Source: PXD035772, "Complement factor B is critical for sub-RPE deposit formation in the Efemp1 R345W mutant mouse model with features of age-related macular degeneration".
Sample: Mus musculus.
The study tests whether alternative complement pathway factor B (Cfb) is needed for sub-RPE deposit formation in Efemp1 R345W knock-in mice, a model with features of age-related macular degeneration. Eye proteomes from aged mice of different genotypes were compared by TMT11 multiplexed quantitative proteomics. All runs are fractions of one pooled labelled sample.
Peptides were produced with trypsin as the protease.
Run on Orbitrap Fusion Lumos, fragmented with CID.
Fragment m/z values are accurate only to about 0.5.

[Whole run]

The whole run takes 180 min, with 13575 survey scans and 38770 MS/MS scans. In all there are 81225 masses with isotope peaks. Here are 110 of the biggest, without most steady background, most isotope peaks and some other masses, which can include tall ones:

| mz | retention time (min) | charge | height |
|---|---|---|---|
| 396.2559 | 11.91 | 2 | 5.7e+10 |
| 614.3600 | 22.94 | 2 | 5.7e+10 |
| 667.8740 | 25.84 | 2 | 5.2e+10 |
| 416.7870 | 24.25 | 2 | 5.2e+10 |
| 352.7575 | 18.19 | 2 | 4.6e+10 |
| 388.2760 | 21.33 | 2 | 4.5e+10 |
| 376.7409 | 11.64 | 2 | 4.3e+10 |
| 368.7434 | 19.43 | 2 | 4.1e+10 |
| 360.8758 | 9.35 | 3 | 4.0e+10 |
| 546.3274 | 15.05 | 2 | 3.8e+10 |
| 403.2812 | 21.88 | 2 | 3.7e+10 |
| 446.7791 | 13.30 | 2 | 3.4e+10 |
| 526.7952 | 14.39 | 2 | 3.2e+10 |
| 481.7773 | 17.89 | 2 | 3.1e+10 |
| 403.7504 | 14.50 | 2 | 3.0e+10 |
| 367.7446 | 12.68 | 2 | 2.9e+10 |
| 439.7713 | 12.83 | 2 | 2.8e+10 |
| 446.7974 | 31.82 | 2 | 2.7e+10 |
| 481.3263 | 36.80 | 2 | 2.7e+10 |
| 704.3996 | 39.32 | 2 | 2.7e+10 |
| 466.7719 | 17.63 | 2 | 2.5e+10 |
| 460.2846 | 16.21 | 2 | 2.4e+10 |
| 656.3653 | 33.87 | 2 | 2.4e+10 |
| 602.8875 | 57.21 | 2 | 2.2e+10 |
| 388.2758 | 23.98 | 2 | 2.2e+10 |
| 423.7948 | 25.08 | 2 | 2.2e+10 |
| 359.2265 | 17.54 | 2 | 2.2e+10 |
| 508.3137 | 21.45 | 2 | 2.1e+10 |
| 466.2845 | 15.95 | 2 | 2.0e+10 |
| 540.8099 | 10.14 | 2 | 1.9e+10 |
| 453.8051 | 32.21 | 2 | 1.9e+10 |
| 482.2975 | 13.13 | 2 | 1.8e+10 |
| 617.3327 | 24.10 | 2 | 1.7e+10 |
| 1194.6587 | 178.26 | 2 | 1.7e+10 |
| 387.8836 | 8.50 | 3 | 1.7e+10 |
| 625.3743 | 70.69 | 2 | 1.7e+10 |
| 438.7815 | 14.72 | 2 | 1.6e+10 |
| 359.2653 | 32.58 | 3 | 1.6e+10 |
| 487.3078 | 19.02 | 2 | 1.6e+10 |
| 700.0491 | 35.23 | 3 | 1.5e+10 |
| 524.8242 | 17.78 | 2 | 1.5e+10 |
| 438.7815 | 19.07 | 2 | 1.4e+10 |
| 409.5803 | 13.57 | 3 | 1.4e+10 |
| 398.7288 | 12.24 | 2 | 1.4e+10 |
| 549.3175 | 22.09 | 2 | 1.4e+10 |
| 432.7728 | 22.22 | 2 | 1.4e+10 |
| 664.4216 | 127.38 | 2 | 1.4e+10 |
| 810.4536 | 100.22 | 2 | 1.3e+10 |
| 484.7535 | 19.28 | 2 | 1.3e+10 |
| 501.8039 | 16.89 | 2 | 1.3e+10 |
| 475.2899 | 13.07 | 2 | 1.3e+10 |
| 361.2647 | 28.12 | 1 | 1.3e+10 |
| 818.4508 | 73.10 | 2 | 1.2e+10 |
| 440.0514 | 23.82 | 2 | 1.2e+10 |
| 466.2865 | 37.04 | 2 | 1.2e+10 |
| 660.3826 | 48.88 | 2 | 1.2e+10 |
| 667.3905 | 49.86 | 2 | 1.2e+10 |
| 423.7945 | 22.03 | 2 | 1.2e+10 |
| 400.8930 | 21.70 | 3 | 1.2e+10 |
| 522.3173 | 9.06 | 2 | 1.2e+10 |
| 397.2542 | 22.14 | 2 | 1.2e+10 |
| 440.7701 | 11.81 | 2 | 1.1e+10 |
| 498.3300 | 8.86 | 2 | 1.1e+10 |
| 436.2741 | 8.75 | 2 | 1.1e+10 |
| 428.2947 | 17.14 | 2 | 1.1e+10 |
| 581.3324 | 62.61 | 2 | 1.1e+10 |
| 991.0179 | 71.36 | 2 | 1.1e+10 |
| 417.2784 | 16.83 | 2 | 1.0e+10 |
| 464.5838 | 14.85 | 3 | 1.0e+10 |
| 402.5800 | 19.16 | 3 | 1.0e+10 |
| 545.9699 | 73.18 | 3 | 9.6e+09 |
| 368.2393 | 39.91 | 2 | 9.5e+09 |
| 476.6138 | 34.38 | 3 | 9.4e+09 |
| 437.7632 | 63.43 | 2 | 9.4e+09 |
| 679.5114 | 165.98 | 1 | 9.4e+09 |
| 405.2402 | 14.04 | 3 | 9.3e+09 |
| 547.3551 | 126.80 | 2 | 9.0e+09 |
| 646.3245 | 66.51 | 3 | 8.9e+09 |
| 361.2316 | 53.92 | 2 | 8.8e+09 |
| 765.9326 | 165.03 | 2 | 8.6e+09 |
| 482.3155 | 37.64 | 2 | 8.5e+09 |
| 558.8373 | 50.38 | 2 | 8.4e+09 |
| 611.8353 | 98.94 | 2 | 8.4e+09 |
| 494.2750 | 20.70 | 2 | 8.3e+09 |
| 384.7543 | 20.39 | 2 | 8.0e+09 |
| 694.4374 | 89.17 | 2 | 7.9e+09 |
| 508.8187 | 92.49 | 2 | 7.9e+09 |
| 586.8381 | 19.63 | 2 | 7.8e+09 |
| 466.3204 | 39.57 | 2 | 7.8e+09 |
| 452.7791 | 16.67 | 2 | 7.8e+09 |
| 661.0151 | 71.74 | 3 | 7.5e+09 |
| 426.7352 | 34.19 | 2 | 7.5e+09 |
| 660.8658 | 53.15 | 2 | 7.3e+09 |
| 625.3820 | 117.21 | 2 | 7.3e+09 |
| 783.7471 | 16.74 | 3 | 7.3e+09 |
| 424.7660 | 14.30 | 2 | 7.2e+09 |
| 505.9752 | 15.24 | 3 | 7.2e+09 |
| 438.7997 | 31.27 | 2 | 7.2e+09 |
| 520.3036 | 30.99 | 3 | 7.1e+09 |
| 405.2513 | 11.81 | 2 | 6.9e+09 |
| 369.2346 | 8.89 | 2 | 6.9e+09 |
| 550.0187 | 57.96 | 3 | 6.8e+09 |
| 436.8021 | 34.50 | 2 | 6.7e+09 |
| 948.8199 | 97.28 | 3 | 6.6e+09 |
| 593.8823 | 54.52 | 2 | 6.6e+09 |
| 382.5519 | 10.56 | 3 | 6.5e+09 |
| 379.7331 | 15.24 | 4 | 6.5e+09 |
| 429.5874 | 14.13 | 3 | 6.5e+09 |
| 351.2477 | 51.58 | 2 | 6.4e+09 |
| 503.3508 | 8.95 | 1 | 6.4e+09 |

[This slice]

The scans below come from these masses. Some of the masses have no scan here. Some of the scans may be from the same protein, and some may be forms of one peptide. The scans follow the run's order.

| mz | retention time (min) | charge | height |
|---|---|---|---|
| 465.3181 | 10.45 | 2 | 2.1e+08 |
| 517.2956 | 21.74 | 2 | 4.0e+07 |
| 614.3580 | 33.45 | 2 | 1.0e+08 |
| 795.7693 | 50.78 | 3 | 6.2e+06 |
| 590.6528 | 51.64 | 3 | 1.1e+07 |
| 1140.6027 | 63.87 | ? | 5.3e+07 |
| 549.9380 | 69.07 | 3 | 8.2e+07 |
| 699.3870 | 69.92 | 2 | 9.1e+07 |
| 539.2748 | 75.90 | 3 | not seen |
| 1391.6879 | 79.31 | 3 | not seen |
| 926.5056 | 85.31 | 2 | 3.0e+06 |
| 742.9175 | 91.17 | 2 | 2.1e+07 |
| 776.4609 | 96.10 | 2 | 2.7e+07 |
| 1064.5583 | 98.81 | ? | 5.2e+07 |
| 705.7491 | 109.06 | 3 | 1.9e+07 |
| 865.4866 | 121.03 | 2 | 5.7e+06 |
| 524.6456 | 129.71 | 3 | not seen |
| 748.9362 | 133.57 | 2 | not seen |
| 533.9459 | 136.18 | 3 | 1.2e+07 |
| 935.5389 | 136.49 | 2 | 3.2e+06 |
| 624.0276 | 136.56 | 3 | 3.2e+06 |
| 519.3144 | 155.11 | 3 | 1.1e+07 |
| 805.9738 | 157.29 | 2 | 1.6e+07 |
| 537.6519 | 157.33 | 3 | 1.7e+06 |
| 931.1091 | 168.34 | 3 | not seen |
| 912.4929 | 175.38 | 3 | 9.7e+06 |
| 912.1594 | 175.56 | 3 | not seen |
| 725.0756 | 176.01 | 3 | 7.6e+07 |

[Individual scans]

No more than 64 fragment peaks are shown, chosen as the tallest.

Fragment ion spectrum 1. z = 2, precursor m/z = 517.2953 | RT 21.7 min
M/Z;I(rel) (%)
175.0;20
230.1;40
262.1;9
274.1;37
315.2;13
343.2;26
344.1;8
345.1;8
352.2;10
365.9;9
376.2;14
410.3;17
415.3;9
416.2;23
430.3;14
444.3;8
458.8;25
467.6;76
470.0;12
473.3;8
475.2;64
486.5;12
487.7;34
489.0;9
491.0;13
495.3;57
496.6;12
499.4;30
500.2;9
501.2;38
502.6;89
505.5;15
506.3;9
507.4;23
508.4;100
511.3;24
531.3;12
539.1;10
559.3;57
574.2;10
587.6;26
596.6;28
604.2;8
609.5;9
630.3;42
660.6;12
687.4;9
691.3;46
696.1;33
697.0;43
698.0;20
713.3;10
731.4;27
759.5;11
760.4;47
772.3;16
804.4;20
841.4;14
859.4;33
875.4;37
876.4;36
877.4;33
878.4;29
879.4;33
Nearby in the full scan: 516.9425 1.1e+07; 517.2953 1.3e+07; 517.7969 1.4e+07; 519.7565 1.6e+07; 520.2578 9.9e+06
Likeliest peptide: (+229.16)-LSEATQR
Posterior probability: 0.99
Source protein: Uveal autoantigen with coiled-coil domains and ankyrin repeats (Uaca, Q8CGB3)
What each peak is: y1 175.0, a1 315.2, b1 343.2, b2 430.3, y4 475.2, precursor-H2O²⁺ 508.4, a3 531.3, b3 559.3, y5 604.2, b4 630.3, y6 691.3, b5-H2O 713.3, b5 731.4, b6-H2O 841.4, b6 859.4

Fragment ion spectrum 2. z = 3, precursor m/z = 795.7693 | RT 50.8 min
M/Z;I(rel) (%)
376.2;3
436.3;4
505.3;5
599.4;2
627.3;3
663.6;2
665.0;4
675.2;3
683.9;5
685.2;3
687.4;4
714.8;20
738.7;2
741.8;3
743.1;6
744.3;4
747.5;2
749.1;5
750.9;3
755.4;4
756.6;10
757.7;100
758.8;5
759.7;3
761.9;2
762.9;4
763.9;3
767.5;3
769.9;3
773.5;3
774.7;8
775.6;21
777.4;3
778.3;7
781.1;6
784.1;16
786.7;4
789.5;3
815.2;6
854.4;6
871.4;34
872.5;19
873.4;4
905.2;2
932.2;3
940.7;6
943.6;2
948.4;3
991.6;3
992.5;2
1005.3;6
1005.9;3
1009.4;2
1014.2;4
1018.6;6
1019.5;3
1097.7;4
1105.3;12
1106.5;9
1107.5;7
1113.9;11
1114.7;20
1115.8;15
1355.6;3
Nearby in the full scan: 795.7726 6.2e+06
Likeliest peptide: (+229.16)-IRQEDGQGPRPSSIEEK(+229.16) isolated at M+1
Posterior probability: 0.99
Source protein: Caskin-1 (Caskin1, Q6P9K8)
What each peak is: y1 376.2, y2 505.3, a3 599.4, b10²⁺ 683.9, y4 747.5, b4 756.6, y12²⁺ 757.7, y13²⁺ 815.2, b5 871.4, b5 M+1 872.5, b15²⁺ 940.7, y15²⁺ 943.6, b16²⁺ 1005.3, y7 1018.6, y7 M+1 1019.5, b8 1113.9

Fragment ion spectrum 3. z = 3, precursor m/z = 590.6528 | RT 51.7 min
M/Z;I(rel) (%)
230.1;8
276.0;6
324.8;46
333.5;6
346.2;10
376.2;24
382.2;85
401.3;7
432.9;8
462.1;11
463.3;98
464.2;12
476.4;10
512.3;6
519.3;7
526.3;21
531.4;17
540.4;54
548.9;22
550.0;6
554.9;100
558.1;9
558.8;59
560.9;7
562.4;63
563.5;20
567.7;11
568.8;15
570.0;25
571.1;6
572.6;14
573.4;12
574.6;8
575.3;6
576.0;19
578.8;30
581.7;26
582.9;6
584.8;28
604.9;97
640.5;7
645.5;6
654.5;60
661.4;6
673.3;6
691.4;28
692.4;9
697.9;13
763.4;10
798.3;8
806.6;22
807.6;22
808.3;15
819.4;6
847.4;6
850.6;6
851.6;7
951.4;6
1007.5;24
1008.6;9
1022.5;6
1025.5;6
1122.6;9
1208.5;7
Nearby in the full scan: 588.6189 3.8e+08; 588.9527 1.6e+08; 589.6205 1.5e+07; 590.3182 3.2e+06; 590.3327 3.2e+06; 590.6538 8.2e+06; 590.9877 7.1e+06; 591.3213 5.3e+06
Likeliest peptide: (+229.16)-RFDDTSQEVSK(+229.16)
Posterior probability: 0.99
Source protein: Uveal autoantigen with coiled-coil domains and ankyrin repeats (Uaca, Q8CGB3)
What each peak is: b3²⁺ 324.8, y4²⁺ 346.2, y1 376.2, b4²⁺ 382.2, y5-H2O²⁺ 401.3, b5²⁺ 432.9, y2 463.3, y2 M+1 464.2, b6²⁺ 476.4, b7-H2O²⁺ 531.4, b7²⁺ 540.4, y3 562.4, y3 M+1 563.5, precursor-H2O³⁺ 584.8, b8²⁺ 604.9, b9²⁺ 654.5, y4-H2O 673.3, y4 691.4, y4 M+1 692.4, b10²⁺ 697.9, b4 763.4, y5 819.4, b5-NH3 847.4, b6 951.4, y7 1007.5, y7 M+1 1008.6, y8 1122.6, b8 1208.5

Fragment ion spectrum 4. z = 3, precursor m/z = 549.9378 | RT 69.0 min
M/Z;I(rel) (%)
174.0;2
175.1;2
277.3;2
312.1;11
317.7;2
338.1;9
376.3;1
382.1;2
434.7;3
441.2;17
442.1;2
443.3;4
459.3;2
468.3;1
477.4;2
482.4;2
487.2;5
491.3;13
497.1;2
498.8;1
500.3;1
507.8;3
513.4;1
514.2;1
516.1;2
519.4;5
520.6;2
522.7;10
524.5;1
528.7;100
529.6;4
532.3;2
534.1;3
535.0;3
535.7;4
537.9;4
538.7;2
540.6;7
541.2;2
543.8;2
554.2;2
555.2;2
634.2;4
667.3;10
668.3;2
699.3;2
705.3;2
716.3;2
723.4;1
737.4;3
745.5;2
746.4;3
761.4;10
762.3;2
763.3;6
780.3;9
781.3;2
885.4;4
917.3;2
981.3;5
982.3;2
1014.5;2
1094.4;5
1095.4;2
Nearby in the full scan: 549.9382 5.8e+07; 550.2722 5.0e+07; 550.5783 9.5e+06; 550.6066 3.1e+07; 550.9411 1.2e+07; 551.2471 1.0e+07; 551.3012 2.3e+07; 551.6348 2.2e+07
Likeliest peptide: (+229.16)-EQM(+15.99)EW(+31.99)LIEHR
Posterior probability: 0.90
Source protein: Cullin-5 (Cul5, Q9D5V5)
What each peak is: y1 175.1, y2 312.1, y3 441.2, y3 M+1 442.1, y6²⁺ 443.3, a2 459.3, b2 487.2, b5²⁺ 491.3, y7²⁺ 507.8, y4 554.2, b3 634.2, y5 667.3, y5 M+1 668.3, b9²⁺ 737.4, b4-NH3 746.4, b4 763.3, y6 885.4, b5 981.3, b5 M+1 982.3, y7 1014.5, b6 1094.4, b6 M+1 1095.4

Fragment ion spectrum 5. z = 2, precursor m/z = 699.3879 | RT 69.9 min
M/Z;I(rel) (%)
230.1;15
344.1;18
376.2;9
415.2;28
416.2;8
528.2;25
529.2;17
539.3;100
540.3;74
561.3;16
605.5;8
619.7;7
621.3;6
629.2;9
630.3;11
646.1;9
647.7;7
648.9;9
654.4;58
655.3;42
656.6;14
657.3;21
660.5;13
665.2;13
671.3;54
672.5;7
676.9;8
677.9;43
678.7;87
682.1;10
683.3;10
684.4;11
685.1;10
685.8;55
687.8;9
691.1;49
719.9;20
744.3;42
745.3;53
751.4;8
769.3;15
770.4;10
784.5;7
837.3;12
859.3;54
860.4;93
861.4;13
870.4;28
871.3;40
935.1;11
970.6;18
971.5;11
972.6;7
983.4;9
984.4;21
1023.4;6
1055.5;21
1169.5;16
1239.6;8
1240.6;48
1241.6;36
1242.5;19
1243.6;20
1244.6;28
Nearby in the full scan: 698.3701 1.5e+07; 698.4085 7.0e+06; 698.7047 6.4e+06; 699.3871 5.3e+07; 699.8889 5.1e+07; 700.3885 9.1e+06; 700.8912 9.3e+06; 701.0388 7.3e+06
Likeliest peptide: (+229.16)-NAITDDYK(+229.16)
Posterior probability: 0.99
Source protein: MAP kinase-activated protein kinase 2 (Mapkapk2, P49138)
What each peak is: b1 344.1, y1 376.2, b2 415.2, b2 M+1 416.2, b3 528.2, y2 539.3, b4 629.2, y3 654.4, precursor-NH3²⁺ 691.1, b5 744.3, y4-H2O 751.4, y4 769.3, b6 859.3, y5 870.4, y6 983.4

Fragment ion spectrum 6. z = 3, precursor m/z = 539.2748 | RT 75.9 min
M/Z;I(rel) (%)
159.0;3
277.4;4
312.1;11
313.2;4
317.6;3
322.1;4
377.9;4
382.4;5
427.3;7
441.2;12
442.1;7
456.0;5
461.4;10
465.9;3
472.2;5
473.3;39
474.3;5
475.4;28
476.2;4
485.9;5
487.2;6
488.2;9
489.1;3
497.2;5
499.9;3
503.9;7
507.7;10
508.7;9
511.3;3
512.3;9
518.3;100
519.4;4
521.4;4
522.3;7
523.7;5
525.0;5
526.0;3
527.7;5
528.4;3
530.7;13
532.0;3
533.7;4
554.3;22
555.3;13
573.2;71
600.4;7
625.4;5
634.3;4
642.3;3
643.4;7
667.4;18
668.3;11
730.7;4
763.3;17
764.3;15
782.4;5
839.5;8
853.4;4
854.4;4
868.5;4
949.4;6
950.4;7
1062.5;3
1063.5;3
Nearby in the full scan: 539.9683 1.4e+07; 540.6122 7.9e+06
Relative to scan 4, this peptide measures about 31.99 Da lighter. Shared peaks include scan 4's b2, b3, b4, y2, y3, y4 and y5. Moved by the same mass, divided by the ion's charge: that scan's b5 to 949.4, b5²⁺ to 475.4, b6 to 1062.5, y6 to 853.4, y6²⁺ to 427.3.
Likeliest peptide: (+229.16)-EQM(+15.99)EWLIEHR
Posterior probability: 0.90
Source protein: Cullin-5 (Cul5, Q9D5V5)
What each peak is: immonium W 159.0, y2 312.1, y6²⁺ 427.3, y3 441.2, b5²⁺ 475.4, b2 487.2, y4 554.3, b3 634.3, y5 667.4, b4 763.3, y6 853.4, b5 949.4, b6 1062.5

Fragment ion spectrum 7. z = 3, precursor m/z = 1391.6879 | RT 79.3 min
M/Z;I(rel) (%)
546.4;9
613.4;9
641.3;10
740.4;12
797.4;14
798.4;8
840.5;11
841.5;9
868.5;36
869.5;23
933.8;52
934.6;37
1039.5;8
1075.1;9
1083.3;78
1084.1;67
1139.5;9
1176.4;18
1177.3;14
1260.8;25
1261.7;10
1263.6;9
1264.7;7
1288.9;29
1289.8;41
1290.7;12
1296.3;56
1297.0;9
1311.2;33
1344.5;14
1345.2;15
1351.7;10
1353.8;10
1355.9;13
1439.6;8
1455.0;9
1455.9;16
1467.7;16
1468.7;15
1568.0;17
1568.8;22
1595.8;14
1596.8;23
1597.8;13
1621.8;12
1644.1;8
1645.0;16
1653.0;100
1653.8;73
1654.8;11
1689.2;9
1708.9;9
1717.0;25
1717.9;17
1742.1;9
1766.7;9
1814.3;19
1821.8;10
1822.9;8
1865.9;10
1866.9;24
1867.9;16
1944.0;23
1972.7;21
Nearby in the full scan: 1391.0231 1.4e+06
Likeliest peptide: no peptide assigned

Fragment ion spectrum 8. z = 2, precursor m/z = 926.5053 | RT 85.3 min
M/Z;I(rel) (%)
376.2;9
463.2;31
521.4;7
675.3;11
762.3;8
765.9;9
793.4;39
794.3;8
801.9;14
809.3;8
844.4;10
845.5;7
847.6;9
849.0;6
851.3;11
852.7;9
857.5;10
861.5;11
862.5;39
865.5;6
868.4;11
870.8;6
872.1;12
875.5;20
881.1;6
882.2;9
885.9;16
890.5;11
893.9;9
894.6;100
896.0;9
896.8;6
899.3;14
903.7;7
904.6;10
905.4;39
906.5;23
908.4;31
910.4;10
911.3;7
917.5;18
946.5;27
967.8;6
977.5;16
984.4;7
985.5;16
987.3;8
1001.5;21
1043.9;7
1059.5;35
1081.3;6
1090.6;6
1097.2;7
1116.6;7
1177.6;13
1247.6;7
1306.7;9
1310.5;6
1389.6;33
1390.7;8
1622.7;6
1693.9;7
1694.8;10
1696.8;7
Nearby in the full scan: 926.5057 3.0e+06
Likeliest peptide: (+229.16)-STQESLAIGGTDSK(+229.16)
Posterior probability: 0.99
Source protein: Leucine-rich repeat-containing protein 41 (Lrrc41, Q8K1C9)
What each peak is: y1 376.2, y2 463.2, b4 675.3, b5 762.3, y6 793.4, y6 M+1 794.3, b6-H2O 857.5, b6 875.5, y7 906.5, precursor-H2O²⁺ 917.5, b7 946.5, y8 977.5, b8 1059.5, y9 1090.6, b9 1116.6, y10 1177.6, y11 1306.7, b12 1389.6, b12 M+1 1390.7

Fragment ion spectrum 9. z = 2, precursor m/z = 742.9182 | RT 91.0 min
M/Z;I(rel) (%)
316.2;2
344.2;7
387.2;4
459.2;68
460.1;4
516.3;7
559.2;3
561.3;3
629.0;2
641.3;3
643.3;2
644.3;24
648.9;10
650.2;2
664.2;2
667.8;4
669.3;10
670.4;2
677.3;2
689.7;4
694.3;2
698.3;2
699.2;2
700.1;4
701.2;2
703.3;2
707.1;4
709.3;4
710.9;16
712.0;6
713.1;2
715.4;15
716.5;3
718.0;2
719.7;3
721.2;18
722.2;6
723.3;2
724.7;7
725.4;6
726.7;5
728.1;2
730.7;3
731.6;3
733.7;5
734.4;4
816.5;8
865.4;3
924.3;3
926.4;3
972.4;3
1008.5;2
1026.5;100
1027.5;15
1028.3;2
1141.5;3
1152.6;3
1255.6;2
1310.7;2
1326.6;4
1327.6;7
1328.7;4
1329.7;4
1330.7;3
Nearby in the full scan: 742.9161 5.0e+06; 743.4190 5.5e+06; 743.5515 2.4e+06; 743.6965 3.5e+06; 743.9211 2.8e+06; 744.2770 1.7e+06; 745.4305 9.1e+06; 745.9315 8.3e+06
Likeliest peptide: (+229.16)-NDPLPVSTVGTR
Posterior probability: 0.98
Source protein: Integrator complex subunit 13 (IntS13, Q8QZV7)
What each peak is: b1 344.2, b2 459.2, b2 M+1 460.1, y5-NH3 516.3, a4 641.3, b4 669.3, b4 M+1 670.4, y8 816.5, b6 865.4, y10-H2O 1008.5, y10 1026.5, y10 M+1 1027.5, y11 1141.5, b9 1152.6, b11 1310.7

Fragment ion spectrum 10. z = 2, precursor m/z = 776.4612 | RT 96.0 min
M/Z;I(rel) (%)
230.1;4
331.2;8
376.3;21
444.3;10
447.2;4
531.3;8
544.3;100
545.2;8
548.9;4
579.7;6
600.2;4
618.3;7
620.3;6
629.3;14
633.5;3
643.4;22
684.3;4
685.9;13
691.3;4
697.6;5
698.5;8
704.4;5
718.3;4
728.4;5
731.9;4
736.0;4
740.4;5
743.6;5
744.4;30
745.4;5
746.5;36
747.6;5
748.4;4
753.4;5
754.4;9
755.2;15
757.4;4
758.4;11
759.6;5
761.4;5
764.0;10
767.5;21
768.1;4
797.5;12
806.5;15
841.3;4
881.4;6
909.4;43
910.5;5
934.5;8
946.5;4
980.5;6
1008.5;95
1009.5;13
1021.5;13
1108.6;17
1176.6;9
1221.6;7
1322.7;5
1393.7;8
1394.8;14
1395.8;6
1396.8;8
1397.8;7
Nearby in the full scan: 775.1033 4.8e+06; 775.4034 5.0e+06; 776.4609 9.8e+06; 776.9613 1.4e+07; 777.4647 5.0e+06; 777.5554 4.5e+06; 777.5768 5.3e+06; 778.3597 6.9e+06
Likeliest peptide: (+229.16)-TLSSQYVPAK(+229.16)
Posterior probability: 0.99
Source protein: Uveal autoantigen with coiled-coil domains and ankyrin repeats (Uaca, Q8CGB3)
What each peak is: b1 331.2, y1 376.3, b2 444.3, y2 447.2, b3 531.3, y3 544.3, y3 M+1 545.2, b4-H2O 600.2, b4 618.3, y4 643.4, b5-H2O 728.4, b5 746.5, b5 M+1 747.6, precursor-H2O²⁺ 767.5, y5 806.5, a6 881.4, b6 909.4, b6 M+1 910.5, y6 934.5, a7 980.5, b7 1008.5, b7 M+1 1009.5, y7 1021.5, y8 1108.6, b9 1176.6, y9 1221.6

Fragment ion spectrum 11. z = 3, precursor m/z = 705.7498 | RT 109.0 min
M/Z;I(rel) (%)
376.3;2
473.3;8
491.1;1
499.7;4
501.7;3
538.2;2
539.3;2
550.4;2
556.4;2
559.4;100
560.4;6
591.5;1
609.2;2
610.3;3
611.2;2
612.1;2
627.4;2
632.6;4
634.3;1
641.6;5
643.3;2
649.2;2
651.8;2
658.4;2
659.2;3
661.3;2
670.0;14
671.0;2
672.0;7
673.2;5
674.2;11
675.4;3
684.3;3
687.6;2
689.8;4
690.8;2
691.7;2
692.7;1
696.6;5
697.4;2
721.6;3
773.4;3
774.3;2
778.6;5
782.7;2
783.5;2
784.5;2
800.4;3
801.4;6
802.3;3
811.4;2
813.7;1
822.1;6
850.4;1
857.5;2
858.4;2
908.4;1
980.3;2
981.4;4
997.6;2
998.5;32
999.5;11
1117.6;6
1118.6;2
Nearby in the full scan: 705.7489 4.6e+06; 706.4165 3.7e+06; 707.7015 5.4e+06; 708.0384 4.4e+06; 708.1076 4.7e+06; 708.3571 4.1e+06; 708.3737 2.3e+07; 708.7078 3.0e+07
Likeliest peptide: (+229.16)-RQVLLYDPQVNSPK(+229.16)
Posterior probability: 0.98
Source protein: Cullin-5 (Cul5, Q9D5V5)
What each peak is: y1 376.3, y2 473.3, y7²⁺ 499.7, b7²⁺ 559.4, b9²⁺ 672.0, y4 674.2, y4 M+1 675.4, b10²⁺ 721.6, y5 773.4, y5 M+1 774.3, b11²⁺ 778.6, y12²⁺ 801.4, b12²⁺ 822.1, y7 998.5, y7 M+1 999.5, b7 1117.6, b7 M+1 1118.6

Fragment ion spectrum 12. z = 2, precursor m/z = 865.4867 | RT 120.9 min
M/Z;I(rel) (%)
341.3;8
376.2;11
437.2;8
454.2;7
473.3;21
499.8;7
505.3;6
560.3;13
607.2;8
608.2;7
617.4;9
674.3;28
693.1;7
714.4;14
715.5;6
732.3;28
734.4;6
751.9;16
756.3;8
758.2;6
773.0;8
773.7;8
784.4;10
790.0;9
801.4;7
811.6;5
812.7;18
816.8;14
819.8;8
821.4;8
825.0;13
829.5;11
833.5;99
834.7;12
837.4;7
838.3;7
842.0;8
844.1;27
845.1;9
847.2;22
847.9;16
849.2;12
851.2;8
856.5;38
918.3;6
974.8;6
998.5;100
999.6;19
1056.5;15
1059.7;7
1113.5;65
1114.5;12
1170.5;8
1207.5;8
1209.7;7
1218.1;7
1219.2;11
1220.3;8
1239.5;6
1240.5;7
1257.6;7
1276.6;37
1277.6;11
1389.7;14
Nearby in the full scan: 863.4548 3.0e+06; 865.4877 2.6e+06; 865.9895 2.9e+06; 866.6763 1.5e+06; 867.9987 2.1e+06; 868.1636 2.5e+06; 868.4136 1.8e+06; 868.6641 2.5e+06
Against scan 11, the neutral mass is about 385.27 Da lighter. Recurring here: scan 11's y1, y2, y4, y7 and y7²⁺. Moved by the same mass: that scan's b7 to 732.3 (b6 here).
Likeliest peptide: QVLLYDPQVNSPK(+229.16)
Posterior probability: 0.99
Source protein: Cullin-5 (Cul5, Q9D5V5)
What each peak is: b3 341.3, y1 376.2, b4-NH3 437.2, b4 454.2, y2 473.3, y7²⁺ 499.8, y3 560.3, b5 617.4, y4 674.3, b6-H2O 714.4, b6-H2O M+1 715.5, b6 732.3, y11²⁺ 751.9, y5-NH3 756.3, b7 829.5, precursor-H2O²⁺ 856.5, y7 998.5, y7 M+1 999.6, b9 1056.5, y8 1113.5, y8 M+1 1114.5, b10 1170.5, b11-H2O 1239.5, b11-NH3 1240.5, b11 1257.6, y9 1276.6, y9 M+1 1277.6, y10 1389.7

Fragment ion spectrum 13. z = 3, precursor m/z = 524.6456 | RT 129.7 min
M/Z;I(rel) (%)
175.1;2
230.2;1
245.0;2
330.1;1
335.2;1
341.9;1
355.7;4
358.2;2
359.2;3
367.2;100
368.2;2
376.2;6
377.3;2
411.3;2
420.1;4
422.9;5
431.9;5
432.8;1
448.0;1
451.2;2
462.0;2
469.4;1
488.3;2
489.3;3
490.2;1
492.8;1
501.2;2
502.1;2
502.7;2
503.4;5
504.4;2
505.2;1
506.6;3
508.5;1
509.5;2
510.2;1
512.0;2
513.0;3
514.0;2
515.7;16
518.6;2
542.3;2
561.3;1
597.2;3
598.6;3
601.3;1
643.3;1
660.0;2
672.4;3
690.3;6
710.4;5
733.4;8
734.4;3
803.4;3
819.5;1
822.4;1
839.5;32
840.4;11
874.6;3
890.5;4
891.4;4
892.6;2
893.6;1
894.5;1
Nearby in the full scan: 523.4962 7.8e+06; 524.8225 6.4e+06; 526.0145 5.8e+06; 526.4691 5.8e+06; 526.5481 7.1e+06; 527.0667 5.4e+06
Likeliest peptide: (+229.16)-VPNGIEPM(+15.99)LK(+229.16)
Posterior probability: 0.98
Source protein: Cullin-5 (Cul5, Q9D5V5)
What each peak is: b5²⁺ 355.7, y1-NH3 359.2, y4²⁺ 367.2, y1 376.2, y1 M+1 377.3, b6-H2O²⁺ 411.3, y5²⁺ 431.9, y6²⁺ 488.3, y2 489.3, y2 M+1 490.2, b4 597.2, b5 710.4, y4 733.4, y4 M+1 734.4, b6 839.5, b6 M+1 840.4

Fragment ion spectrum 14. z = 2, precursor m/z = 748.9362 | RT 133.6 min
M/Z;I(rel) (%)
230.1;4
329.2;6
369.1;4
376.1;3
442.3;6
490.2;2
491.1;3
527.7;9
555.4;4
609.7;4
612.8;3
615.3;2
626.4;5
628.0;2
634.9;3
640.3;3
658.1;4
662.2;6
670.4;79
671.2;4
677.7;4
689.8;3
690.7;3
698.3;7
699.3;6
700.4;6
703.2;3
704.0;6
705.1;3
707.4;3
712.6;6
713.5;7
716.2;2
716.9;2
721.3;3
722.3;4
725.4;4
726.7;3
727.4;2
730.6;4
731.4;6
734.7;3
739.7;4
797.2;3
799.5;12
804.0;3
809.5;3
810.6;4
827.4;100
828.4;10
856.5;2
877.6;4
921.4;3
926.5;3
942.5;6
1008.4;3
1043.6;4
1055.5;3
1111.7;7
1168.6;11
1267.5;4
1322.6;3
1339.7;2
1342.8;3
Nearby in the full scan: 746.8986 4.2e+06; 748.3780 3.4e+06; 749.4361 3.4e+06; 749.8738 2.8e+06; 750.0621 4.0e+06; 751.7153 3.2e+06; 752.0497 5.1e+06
Likeliest peptide: (+229.16)-VLIDPSSGLPNR
Posterior probability: 0.99
Source protein: Proteasome inhibitor PI31 subunit (Psmf1, Q8BHL8)
What each peak is: b1 329.2, y3-NH3 369.1, b2 442.3, b3 555.4, y6-NH3 626.4, b4 670.4, b4 M+1 671.2, y8 827.4, y8 M+1 828.4, y9 942.5, y10 1055.5, b9 1111.7, y11 1168.6

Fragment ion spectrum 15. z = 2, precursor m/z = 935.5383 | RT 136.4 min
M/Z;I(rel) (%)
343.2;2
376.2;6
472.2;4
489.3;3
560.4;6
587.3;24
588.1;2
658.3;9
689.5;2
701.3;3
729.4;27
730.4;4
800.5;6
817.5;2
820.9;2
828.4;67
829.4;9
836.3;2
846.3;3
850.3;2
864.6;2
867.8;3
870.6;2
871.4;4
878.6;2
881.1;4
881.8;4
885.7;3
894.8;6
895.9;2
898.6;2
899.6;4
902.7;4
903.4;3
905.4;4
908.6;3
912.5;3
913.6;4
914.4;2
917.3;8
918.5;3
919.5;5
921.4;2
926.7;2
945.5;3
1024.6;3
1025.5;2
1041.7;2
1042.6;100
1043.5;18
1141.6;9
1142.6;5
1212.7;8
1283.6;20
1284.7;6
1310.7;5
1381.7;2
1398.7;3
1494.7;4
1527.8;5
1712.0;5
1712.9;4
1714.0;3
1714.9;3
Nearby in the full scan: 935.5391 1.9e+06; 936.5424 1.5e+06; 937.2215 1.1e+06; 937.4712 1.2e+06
Likeliest peptide: (+229.16)-IEDAAVPGAQEALK(+229.16)
Posterior probability: 0.99
Source protein: Haloacid dehalogenase-like hydrolase domain-containing protein 2 (Hdhd2, Q3UGR5)
What each peak is: b1 343.2, y1 376.2, y2 489.3, y3 560.4, b3 587.3, b3 M+1 588.1, b4 658.3, y4 689.5, a5 701.3, b5 729.4, b5 M+1 730.4, y5 817.5, b6 828.4, b6 M+1 829.4, y6-NH3 871.4, precursor-H2O²⁺ 926.7, y7 945.5, y8-H2O 1024.6, y8 1042.6, y8 M+1 1043.5, y9 1141.6, y9 M+1 1142.6, y10 1212.7, y11 1283.6, y11 M+1 1284.7, b11 1310.7, y12 1398.7, b13 1494.7, y13 1527.8

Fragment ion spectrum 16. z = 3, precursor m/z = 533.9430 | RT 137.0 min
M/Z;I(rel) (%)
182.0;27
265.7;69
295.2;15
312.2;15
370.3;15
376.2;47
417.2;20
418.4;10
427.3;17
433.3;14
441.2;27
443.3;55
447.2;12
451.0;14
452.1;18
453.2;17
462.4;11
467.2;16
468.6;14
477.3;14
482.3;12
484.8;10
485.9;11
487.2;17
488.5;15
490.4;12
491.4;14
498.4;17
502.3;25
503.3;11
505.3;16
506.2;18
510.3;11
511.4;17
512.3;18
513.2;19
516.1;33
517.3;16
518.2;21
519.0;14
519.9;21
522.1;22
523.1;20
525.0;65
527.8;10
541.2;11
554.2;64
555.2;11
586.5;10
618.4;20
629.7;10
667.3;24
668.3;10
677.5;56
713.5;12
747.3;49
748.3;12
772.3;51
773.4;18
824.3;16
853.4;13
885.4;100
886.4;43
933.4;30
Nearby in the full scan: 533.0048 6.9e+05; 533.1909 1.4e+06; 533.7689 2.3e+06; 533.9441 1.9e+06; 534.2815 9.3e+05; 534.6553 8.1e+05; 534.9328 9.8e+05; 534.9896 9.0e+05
Compared with scan 6, the neutral mass is about 16.00 Da lighter. Recurring here: scan 6's b2, y2, y3, y4, y5, y6 and y6²⁺. Moved by the same mass, divided by the ion's charge: that scan's b4 to 747.3, b5 to 933.4, b5²⁺ to 467.2.
Likeliest peptide: (+229.16)-EQMEWLIEHR
Posterior probability: 0.99
Source protein: Cullin-5 (Cul5, Q9D5V5)
What each peak is: y2-NH3 295.2, y2 312.2, y6²⁺ 427.3, y3 441.2, b5²⁺ 467.2, b2 487.2, y4 554.2, y4 M+1 555.2, y5 667.3, y5 M+1 668.3, b9²⁺ 713.5, b4 747.3, b4 M+1 748.3, y6 853.4, b5 933.4

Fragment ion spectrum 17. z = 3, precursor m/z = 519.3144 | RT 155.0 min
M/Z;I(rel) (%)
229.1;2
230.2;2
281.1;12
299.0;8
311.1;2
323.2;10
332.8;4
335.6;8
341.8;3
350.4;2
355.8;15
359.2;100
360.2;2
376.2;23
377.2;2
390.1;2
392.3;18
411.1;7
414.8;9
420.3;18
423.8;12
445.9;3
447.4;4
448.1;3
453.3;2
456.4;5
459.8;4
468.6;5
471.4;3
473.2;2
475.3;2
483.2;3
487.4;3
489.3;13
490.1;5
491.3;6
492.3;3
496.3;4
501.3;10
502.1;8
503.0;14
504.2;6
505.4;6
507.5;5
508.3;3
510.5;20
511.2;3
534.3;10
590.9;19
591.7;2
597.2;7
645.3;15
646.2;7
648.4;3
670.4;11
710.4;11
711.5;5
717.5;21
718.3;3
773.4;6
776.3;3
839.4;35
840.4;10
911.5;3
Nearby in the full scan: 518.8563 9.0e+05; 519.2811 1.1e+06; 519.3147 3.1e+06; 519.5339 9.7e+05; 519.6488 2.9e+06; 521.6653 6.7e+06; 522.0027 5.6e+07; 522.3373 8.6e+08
Compared with scan 13, the neutral mass is about 15.99 Da lighter. Shared peaks include scan 13's b4, b5, b5²⁺, b6, y1 and y2. Moved by the same mass, divided by the ion's charge: scan 13's y4 to 717.5, y5²⁺ to 423.8.
Likeliest peptide: (+229.16)-VPNGIEPMLK(+229.16)
Posterior probability: 0.99
Source protein: Cullin-5 (Cul5, Q9D5V5)
What each peak is: b5²⁺ 355.8, y4²⁺ or y1-NH3 359.2, y1 376.2, y1 M+1 377.2, y5-H2O²⁺ 414.8, b6²⁺ 420.3, y5²⁺ 423.8, y2 489.3, y2 M+1 490.1, b8²⁺ 534.3, b9²⁺ 590.9, b4 597.2, b5 710.4, b5 M+1 711.5, y4 717.5, y4 M+1 718.3, b6 839.4, b6 M+1 840.4

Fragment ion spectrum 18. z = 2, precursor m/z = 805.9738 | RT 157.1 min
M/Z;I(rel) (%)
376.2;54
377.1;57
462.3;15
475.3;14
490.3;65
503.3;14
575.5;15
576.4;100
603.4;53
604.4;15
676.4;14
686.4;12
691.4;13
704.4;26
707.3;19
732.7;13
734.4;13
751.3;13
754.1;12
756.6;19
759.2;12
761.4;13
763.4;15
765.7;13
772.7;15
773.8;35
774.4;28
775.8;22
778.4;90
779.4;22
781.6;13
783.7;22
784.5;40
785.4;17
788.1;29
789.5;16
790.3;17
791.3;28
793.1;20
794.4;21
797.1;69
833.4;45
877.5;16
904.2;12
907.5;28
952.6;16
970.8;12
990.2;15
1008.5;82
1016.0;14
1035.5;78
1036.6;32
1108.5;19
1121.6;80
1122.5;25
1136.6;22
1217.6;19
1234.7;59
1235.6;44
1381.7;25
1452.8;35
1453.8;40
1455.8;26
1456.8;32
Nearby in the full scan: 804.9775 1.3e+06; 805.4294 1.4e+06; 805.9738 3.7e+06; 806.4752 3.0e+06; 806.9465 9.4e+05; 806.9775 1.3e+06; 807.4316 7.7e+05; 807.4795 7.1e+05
Likeliest peptide: (+229.16)-FILTESDTVK(+229.16)
Posterior probability: 0.99
Source protein: Caskin-1 (Caskin1, Q6P9K8)
What each peak is: y1 376.2, b1 377.1, a2 462.3, y2 475.3, b2 490.3, a3 575.5, y3 576.4, b3 603.4, b3 M+1 604.4, a4 676.4, b4-H2O 686.4, y4 691.4, b4 704.4, y5-NH3 761.4, y5 778.4, y5 M+1 779.4, precursor-H2O²⁺ 797.1, b5 833.4, y6 907.5, y7 1008.5, b7 1035.5, b7 M+1 1036.6, a8 1108.5, y8 1121.6, y8 M+1 1122.5, b8 1136.6, b9-H2O or y9-NH3 1217.6, y9 1234.7

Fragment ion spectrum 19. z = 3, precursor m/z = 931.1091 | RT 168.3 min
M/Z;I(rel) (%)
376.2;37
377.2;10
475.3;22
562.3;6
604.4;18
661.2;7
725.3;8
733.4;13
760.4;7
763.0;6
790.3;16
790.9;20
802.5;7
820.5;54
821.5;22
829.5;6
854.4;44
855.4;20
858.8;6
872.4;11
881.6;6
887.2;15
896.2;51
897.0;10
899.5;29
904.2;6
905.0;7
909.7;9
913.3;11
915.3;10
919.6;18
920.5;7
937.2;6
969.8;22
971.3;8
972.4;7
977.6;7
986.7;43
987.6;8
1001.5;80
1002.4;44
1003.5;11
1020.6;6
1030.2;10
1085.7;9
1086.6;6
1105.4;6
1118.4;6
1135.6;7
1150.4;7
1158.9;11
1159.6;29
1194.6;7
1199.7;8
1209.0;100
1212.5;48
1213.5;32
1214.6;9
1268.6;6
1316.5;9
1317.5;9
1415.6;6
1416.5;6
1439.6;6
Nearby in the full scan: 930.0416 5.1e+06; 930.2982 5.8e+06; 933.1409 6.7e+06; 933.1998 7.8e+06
Likeliest peptide: (+229.16)-M(+15.99)GQYEFPNPEW(+31.99)SEVSEEVK(+229.16)
Posterior probability: 0.80
Source protein: MAP kinase-activated protein kinase 2 (Mapkapk2, P49138), if the peptide is right
What each peak is: y1 376.2, y2 475.3, b3 562.3, y3 604.4, b4 725.3, y4 733.4, y11²⁺ 790.3, y5-H2O 802.5, y5 820.5, y5 M+1 821.5, b5 854.4, b5 M+1 855.4, b12²⁺ 872.4, y13²⁺ 896.2, y6 919.6, y6 M+1 920.5, b13²⁺ 937.2, y14²⁺ 969.8, b14-H2O²⁺ 977.6, b14²⁺ 986.7, b6 1001.5, b6 M+1 1002.4, b15²⁺ 1030.2, b16-H2O²⁺ 1085.7, y8 1135.6, b17²⁺ 1158.9, b8-H2O 1194.6, b18²⁺ 1209.0, b8 1212.5, b8 M+1 1213.5

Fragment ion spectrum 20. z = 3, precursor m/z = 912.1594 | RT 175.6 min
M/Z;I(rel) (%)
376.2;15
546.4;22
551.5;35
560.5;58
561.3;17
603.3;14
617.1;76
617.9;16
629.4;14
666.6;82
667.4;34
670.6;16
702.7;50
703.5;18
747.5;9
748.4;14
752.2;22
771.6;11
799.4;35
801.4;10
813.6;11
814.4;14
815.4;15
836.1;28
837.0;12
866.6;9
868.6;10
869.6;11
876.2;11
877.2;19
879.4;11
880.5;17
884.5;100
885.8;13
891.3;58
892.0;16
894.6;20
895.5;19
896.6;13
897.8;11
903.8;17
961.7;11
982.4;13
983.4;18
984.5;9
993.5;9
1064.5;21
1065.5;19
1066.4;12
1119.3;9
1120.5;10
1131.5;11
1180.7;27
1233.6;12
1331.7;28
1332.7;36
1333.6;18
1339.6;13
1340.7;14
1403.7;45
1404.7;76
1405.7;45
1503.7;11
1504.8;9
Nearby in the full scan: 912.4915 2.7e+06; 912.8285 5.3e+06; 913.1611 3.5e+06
Likeliest peptide: (+229.16)-YQQVFSHIVPLEGQEM(+15.99)QVK(+229.16)
Posterior probability: 0.99
Source protein: Zinc finger CCHC domain-containing protein 8 (Zcchc8, Q9CYA6)
What each peak is: y1 376.2, b7²⁺ 560.5, y3 603.3, b8²⁺ 617.1, b9²⁺ 666.6, y10²⁺ 702.7, b4 748.4, y11²⁺ 752.2, b11²⁺ 771.6, y12-H2O²⁺ 799.4, b12²⁺ 836.1, y13²⁺ 877.2, y5 879.4, b6 982.4, y7 1064.5, b9 1331.7, y10 1403.7

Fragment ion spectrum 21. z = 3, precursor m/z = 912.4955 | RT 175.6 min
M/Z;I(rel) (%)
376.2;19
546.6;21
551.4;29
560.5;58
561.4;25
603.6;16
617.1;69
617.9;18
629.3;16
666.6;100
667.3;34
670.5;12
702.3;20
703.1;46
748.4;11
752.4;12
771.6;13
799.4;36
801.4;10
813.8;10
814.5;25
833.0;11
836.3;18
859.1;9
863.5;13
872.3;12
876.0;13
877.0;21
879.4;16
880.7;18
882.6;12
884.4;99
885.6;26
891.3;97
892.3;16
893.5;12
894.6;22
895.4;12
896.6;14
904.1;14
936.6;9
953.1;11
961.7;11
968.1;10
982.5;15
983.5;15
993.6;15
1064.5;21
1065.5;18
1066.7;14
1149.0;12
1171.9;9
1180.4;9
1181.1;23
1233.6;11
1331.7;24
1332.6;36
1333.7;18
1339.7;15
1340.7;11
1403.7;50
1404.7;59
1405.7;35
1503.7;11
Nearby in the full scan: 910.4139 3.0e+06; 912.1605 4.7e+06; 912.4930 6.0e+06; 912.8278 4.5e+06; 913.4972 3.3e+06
Likeliest peptide: (+229.16)-YQQVFSHIVPLEGQEM(+15.99)QVK(+229.16) isolated at M+1
Posterior probability: 0.95
Source protein: Zinc finger CCHC domain-containing protein 8 (Zcchc8, Q9CYA6)
What each peak is: y1 376.2, b7²⁺ 560.5, y3 603.6, b8²⁺ 617.1, b9²⁺ 666.6, y10²⁺ 702.3, b4 748.4, y11²⁺ 752.4, b11²⁺ 771.6, b12²⁺ 836.3, y13²⁺ 877.0, y5 879.4, b6 982.5, y7 1064.5, y7 M+1 1065.5, b18²⁺ 1180.4, b9 1331.7, y10 1403.7

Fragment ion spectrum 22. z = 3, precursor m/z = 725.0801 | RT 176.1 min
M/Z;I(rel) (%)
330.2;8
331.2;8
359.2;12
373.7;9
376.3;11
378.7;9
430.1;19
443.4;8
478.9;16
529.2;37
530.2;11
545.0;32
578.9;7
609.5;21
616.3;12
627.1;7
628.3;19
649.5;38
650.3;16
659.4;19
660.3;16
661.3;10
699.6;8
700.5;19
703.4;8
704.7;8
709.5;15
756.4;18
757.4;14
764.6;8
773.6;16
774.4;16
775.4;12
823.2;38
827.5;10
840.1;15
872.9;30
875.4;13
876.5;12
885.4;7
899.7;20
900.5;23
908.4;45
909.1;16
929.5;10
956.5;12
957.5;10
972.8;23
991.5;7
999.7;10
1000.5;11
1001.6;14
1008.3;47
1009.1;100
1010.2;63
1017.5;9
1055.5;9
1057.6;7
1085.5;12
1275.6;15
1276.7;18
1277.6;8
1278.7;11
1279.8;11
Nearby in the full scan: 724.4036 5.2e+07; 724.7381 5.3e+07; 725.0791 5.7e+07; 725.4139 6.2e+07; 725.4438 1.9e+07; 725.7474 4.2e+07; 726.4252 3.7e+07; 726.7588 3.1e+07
Likeliest peptide: (+229.16)-EAVVQAEEAAAEITRK(+229.16)
Posterior probability: 0.99
Source protein: Nucleolar protein 56 (Nop56, Q9D6Z1)
What each peak is: b1 359.2, y4²⁺ 373.7, y1 376.3, b2 430.1, b3 529.2, b3 M+1 530.2, y8²⁺ 545.0, b9²⁺ 578.9, y9²⁺ 609.5, y3-NH3 616.3, b4 628.3, b11²⁺ 649.5, y11²⁺ 709.5, b5 756.4, y12²⁺ 773.6, y13²⁺ 823.2, b6 827.5, y14²⁺ 872.9, y5 875.4, y15²⁺ 908.4, y6-NH3 929.5, b7 956.5, y7-NH3 1000.5, y7 1017.5, a8 1057.6, b8 1085.5

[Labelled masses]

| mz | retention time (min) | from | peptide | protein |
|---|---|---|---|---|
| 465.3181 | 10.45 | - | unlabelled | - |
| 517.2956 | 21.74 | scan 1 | (+229.16)-LSEATQR | Uaca |
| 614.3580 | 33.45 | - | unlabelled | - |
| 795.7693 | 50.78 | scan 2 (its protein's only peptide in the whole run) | (+229.16)-IRQEDGQGPRPSSIEEK(+229.16) isolated at M+1 | Caskin1 (rests on one peptide) |
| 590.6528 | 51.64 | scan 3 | (+229.16)-RFDDTSQEVSK(+229.16) | Uaca |
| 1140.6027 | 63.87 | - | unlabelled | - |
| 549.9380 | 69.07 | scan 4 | (+229.16)-EQM(+15.99)EW(+31.99)LIEHR | Cul5 |
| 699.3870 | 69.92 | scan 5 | (+229.16)-NAITDDYK(+229.16) | Mapkapk2 |
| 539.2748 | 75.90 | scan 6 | (+229.16)-EQM(+15.99)EWLIEHR | Cul5 |
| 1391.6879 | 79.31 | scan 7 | unlabelled | - |
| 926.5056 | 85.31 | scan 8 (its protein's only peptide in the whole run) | (+229.16)-STQESLAIGGTDSK(+229.16) | Lrrc41 (rests on one peptide) |
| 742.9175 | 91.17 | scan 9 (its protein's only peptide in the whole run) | (+229.16)-NDPLPVSTVGTR | IntS13 (rests on one peptide) |
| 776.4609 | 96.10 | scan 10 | (+229.16)-TLSSQYVPAK(+229.16) | Uaca |
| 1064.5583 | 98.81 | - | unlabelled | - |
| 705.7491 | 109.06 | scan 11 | (+229.16)-RQVLLYDPQVNSPK(+229.16) | Cul5 |
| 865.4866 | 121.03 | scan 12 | QVLLYDPQVNSPK(+229.16) | Cul5 |
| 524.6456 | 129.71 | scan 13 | (+229.16)-VPNGIEPM(+15.99)LK(+229.16) | Cul5 |
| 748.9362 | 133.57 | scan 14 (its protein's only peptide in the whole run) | (+229.16)-VLIDPSSGLPNR | Psmf1 (rests on one peptide) |
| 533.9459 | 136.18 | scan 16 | (+229.16)-EQMEWLIEHR | Cul5 |
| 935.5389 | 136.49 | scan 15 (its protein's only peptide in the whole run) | (+229.16)-IEDAAVPGAQEALK(+229.16) | Hdhd2 (rests on one peptide) |
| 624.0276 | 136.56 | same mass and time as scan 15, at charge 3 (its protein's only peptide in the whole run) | (+229.16)-IEDAAVPGAQEALK(+229.16) | Hdhd2 (rests on one peptide) |
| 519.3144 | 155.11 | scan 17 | (+229.16)-VPNGIEPMLK(+229.16) | Cul5 |
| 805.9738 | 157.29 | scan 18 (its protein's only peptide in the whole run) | (+229.16)-FILTESDTVK(+229.16) | Caskin1 (rests on one peptide) |
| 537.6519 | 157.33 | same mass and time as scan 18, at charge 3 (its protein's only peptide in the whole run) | (+229.16)-FILTESDTVK(+229.16) | Caskin1 (rests on one peptide) |
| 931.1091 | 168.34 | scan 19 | (+229.16)-M(+15.99)GQYEFPNPEW(+31.99)SEVSEEVK(+229.16) (uncertain) | Mapkapk2, if the peptide is right |
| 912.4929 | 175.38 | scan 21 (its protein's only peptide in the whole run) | (+229.16)-YQQVFSHIVPLEGQEM(+15.99)QVK(+229.16) isolated at M+1 | Zcchc8 (rests on one peptide) |
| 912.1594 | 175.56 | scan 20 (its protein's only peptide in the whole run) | (+229.16)-YQQVFSHIVPLEGQEM(+15.99)QVK(+229.16) | Zcchc8 (rests on one peptide) |
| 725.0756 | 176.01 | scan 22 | (+229.16)-EAVVQAEEAAAEITRK(+229.16) | Nop56 |

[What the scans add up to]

- Scans 1, 3 and 10: 3 peptides of Uveal autoantigen with coiled-coil domains and ankyrin repeats (Uaca, Q8CGB3). These scans cover residues 770-776, 856-865 and 891-901 of its 1411 residues.
- Scans 2 and 18: 2 peptides of Caskin-1 (Caskin1, Q6P9K8). These scans cover residues 1142-1151 and 1390-1406 of its 1431 residues.
- Scans 4, 6, 11, 12, 13, 16 and 17: 4 peptides of Cullin-5 (Cul5, Q9D5V5). These scans cover residues 303-312, 645-658 and 755-764 of its 780 residues.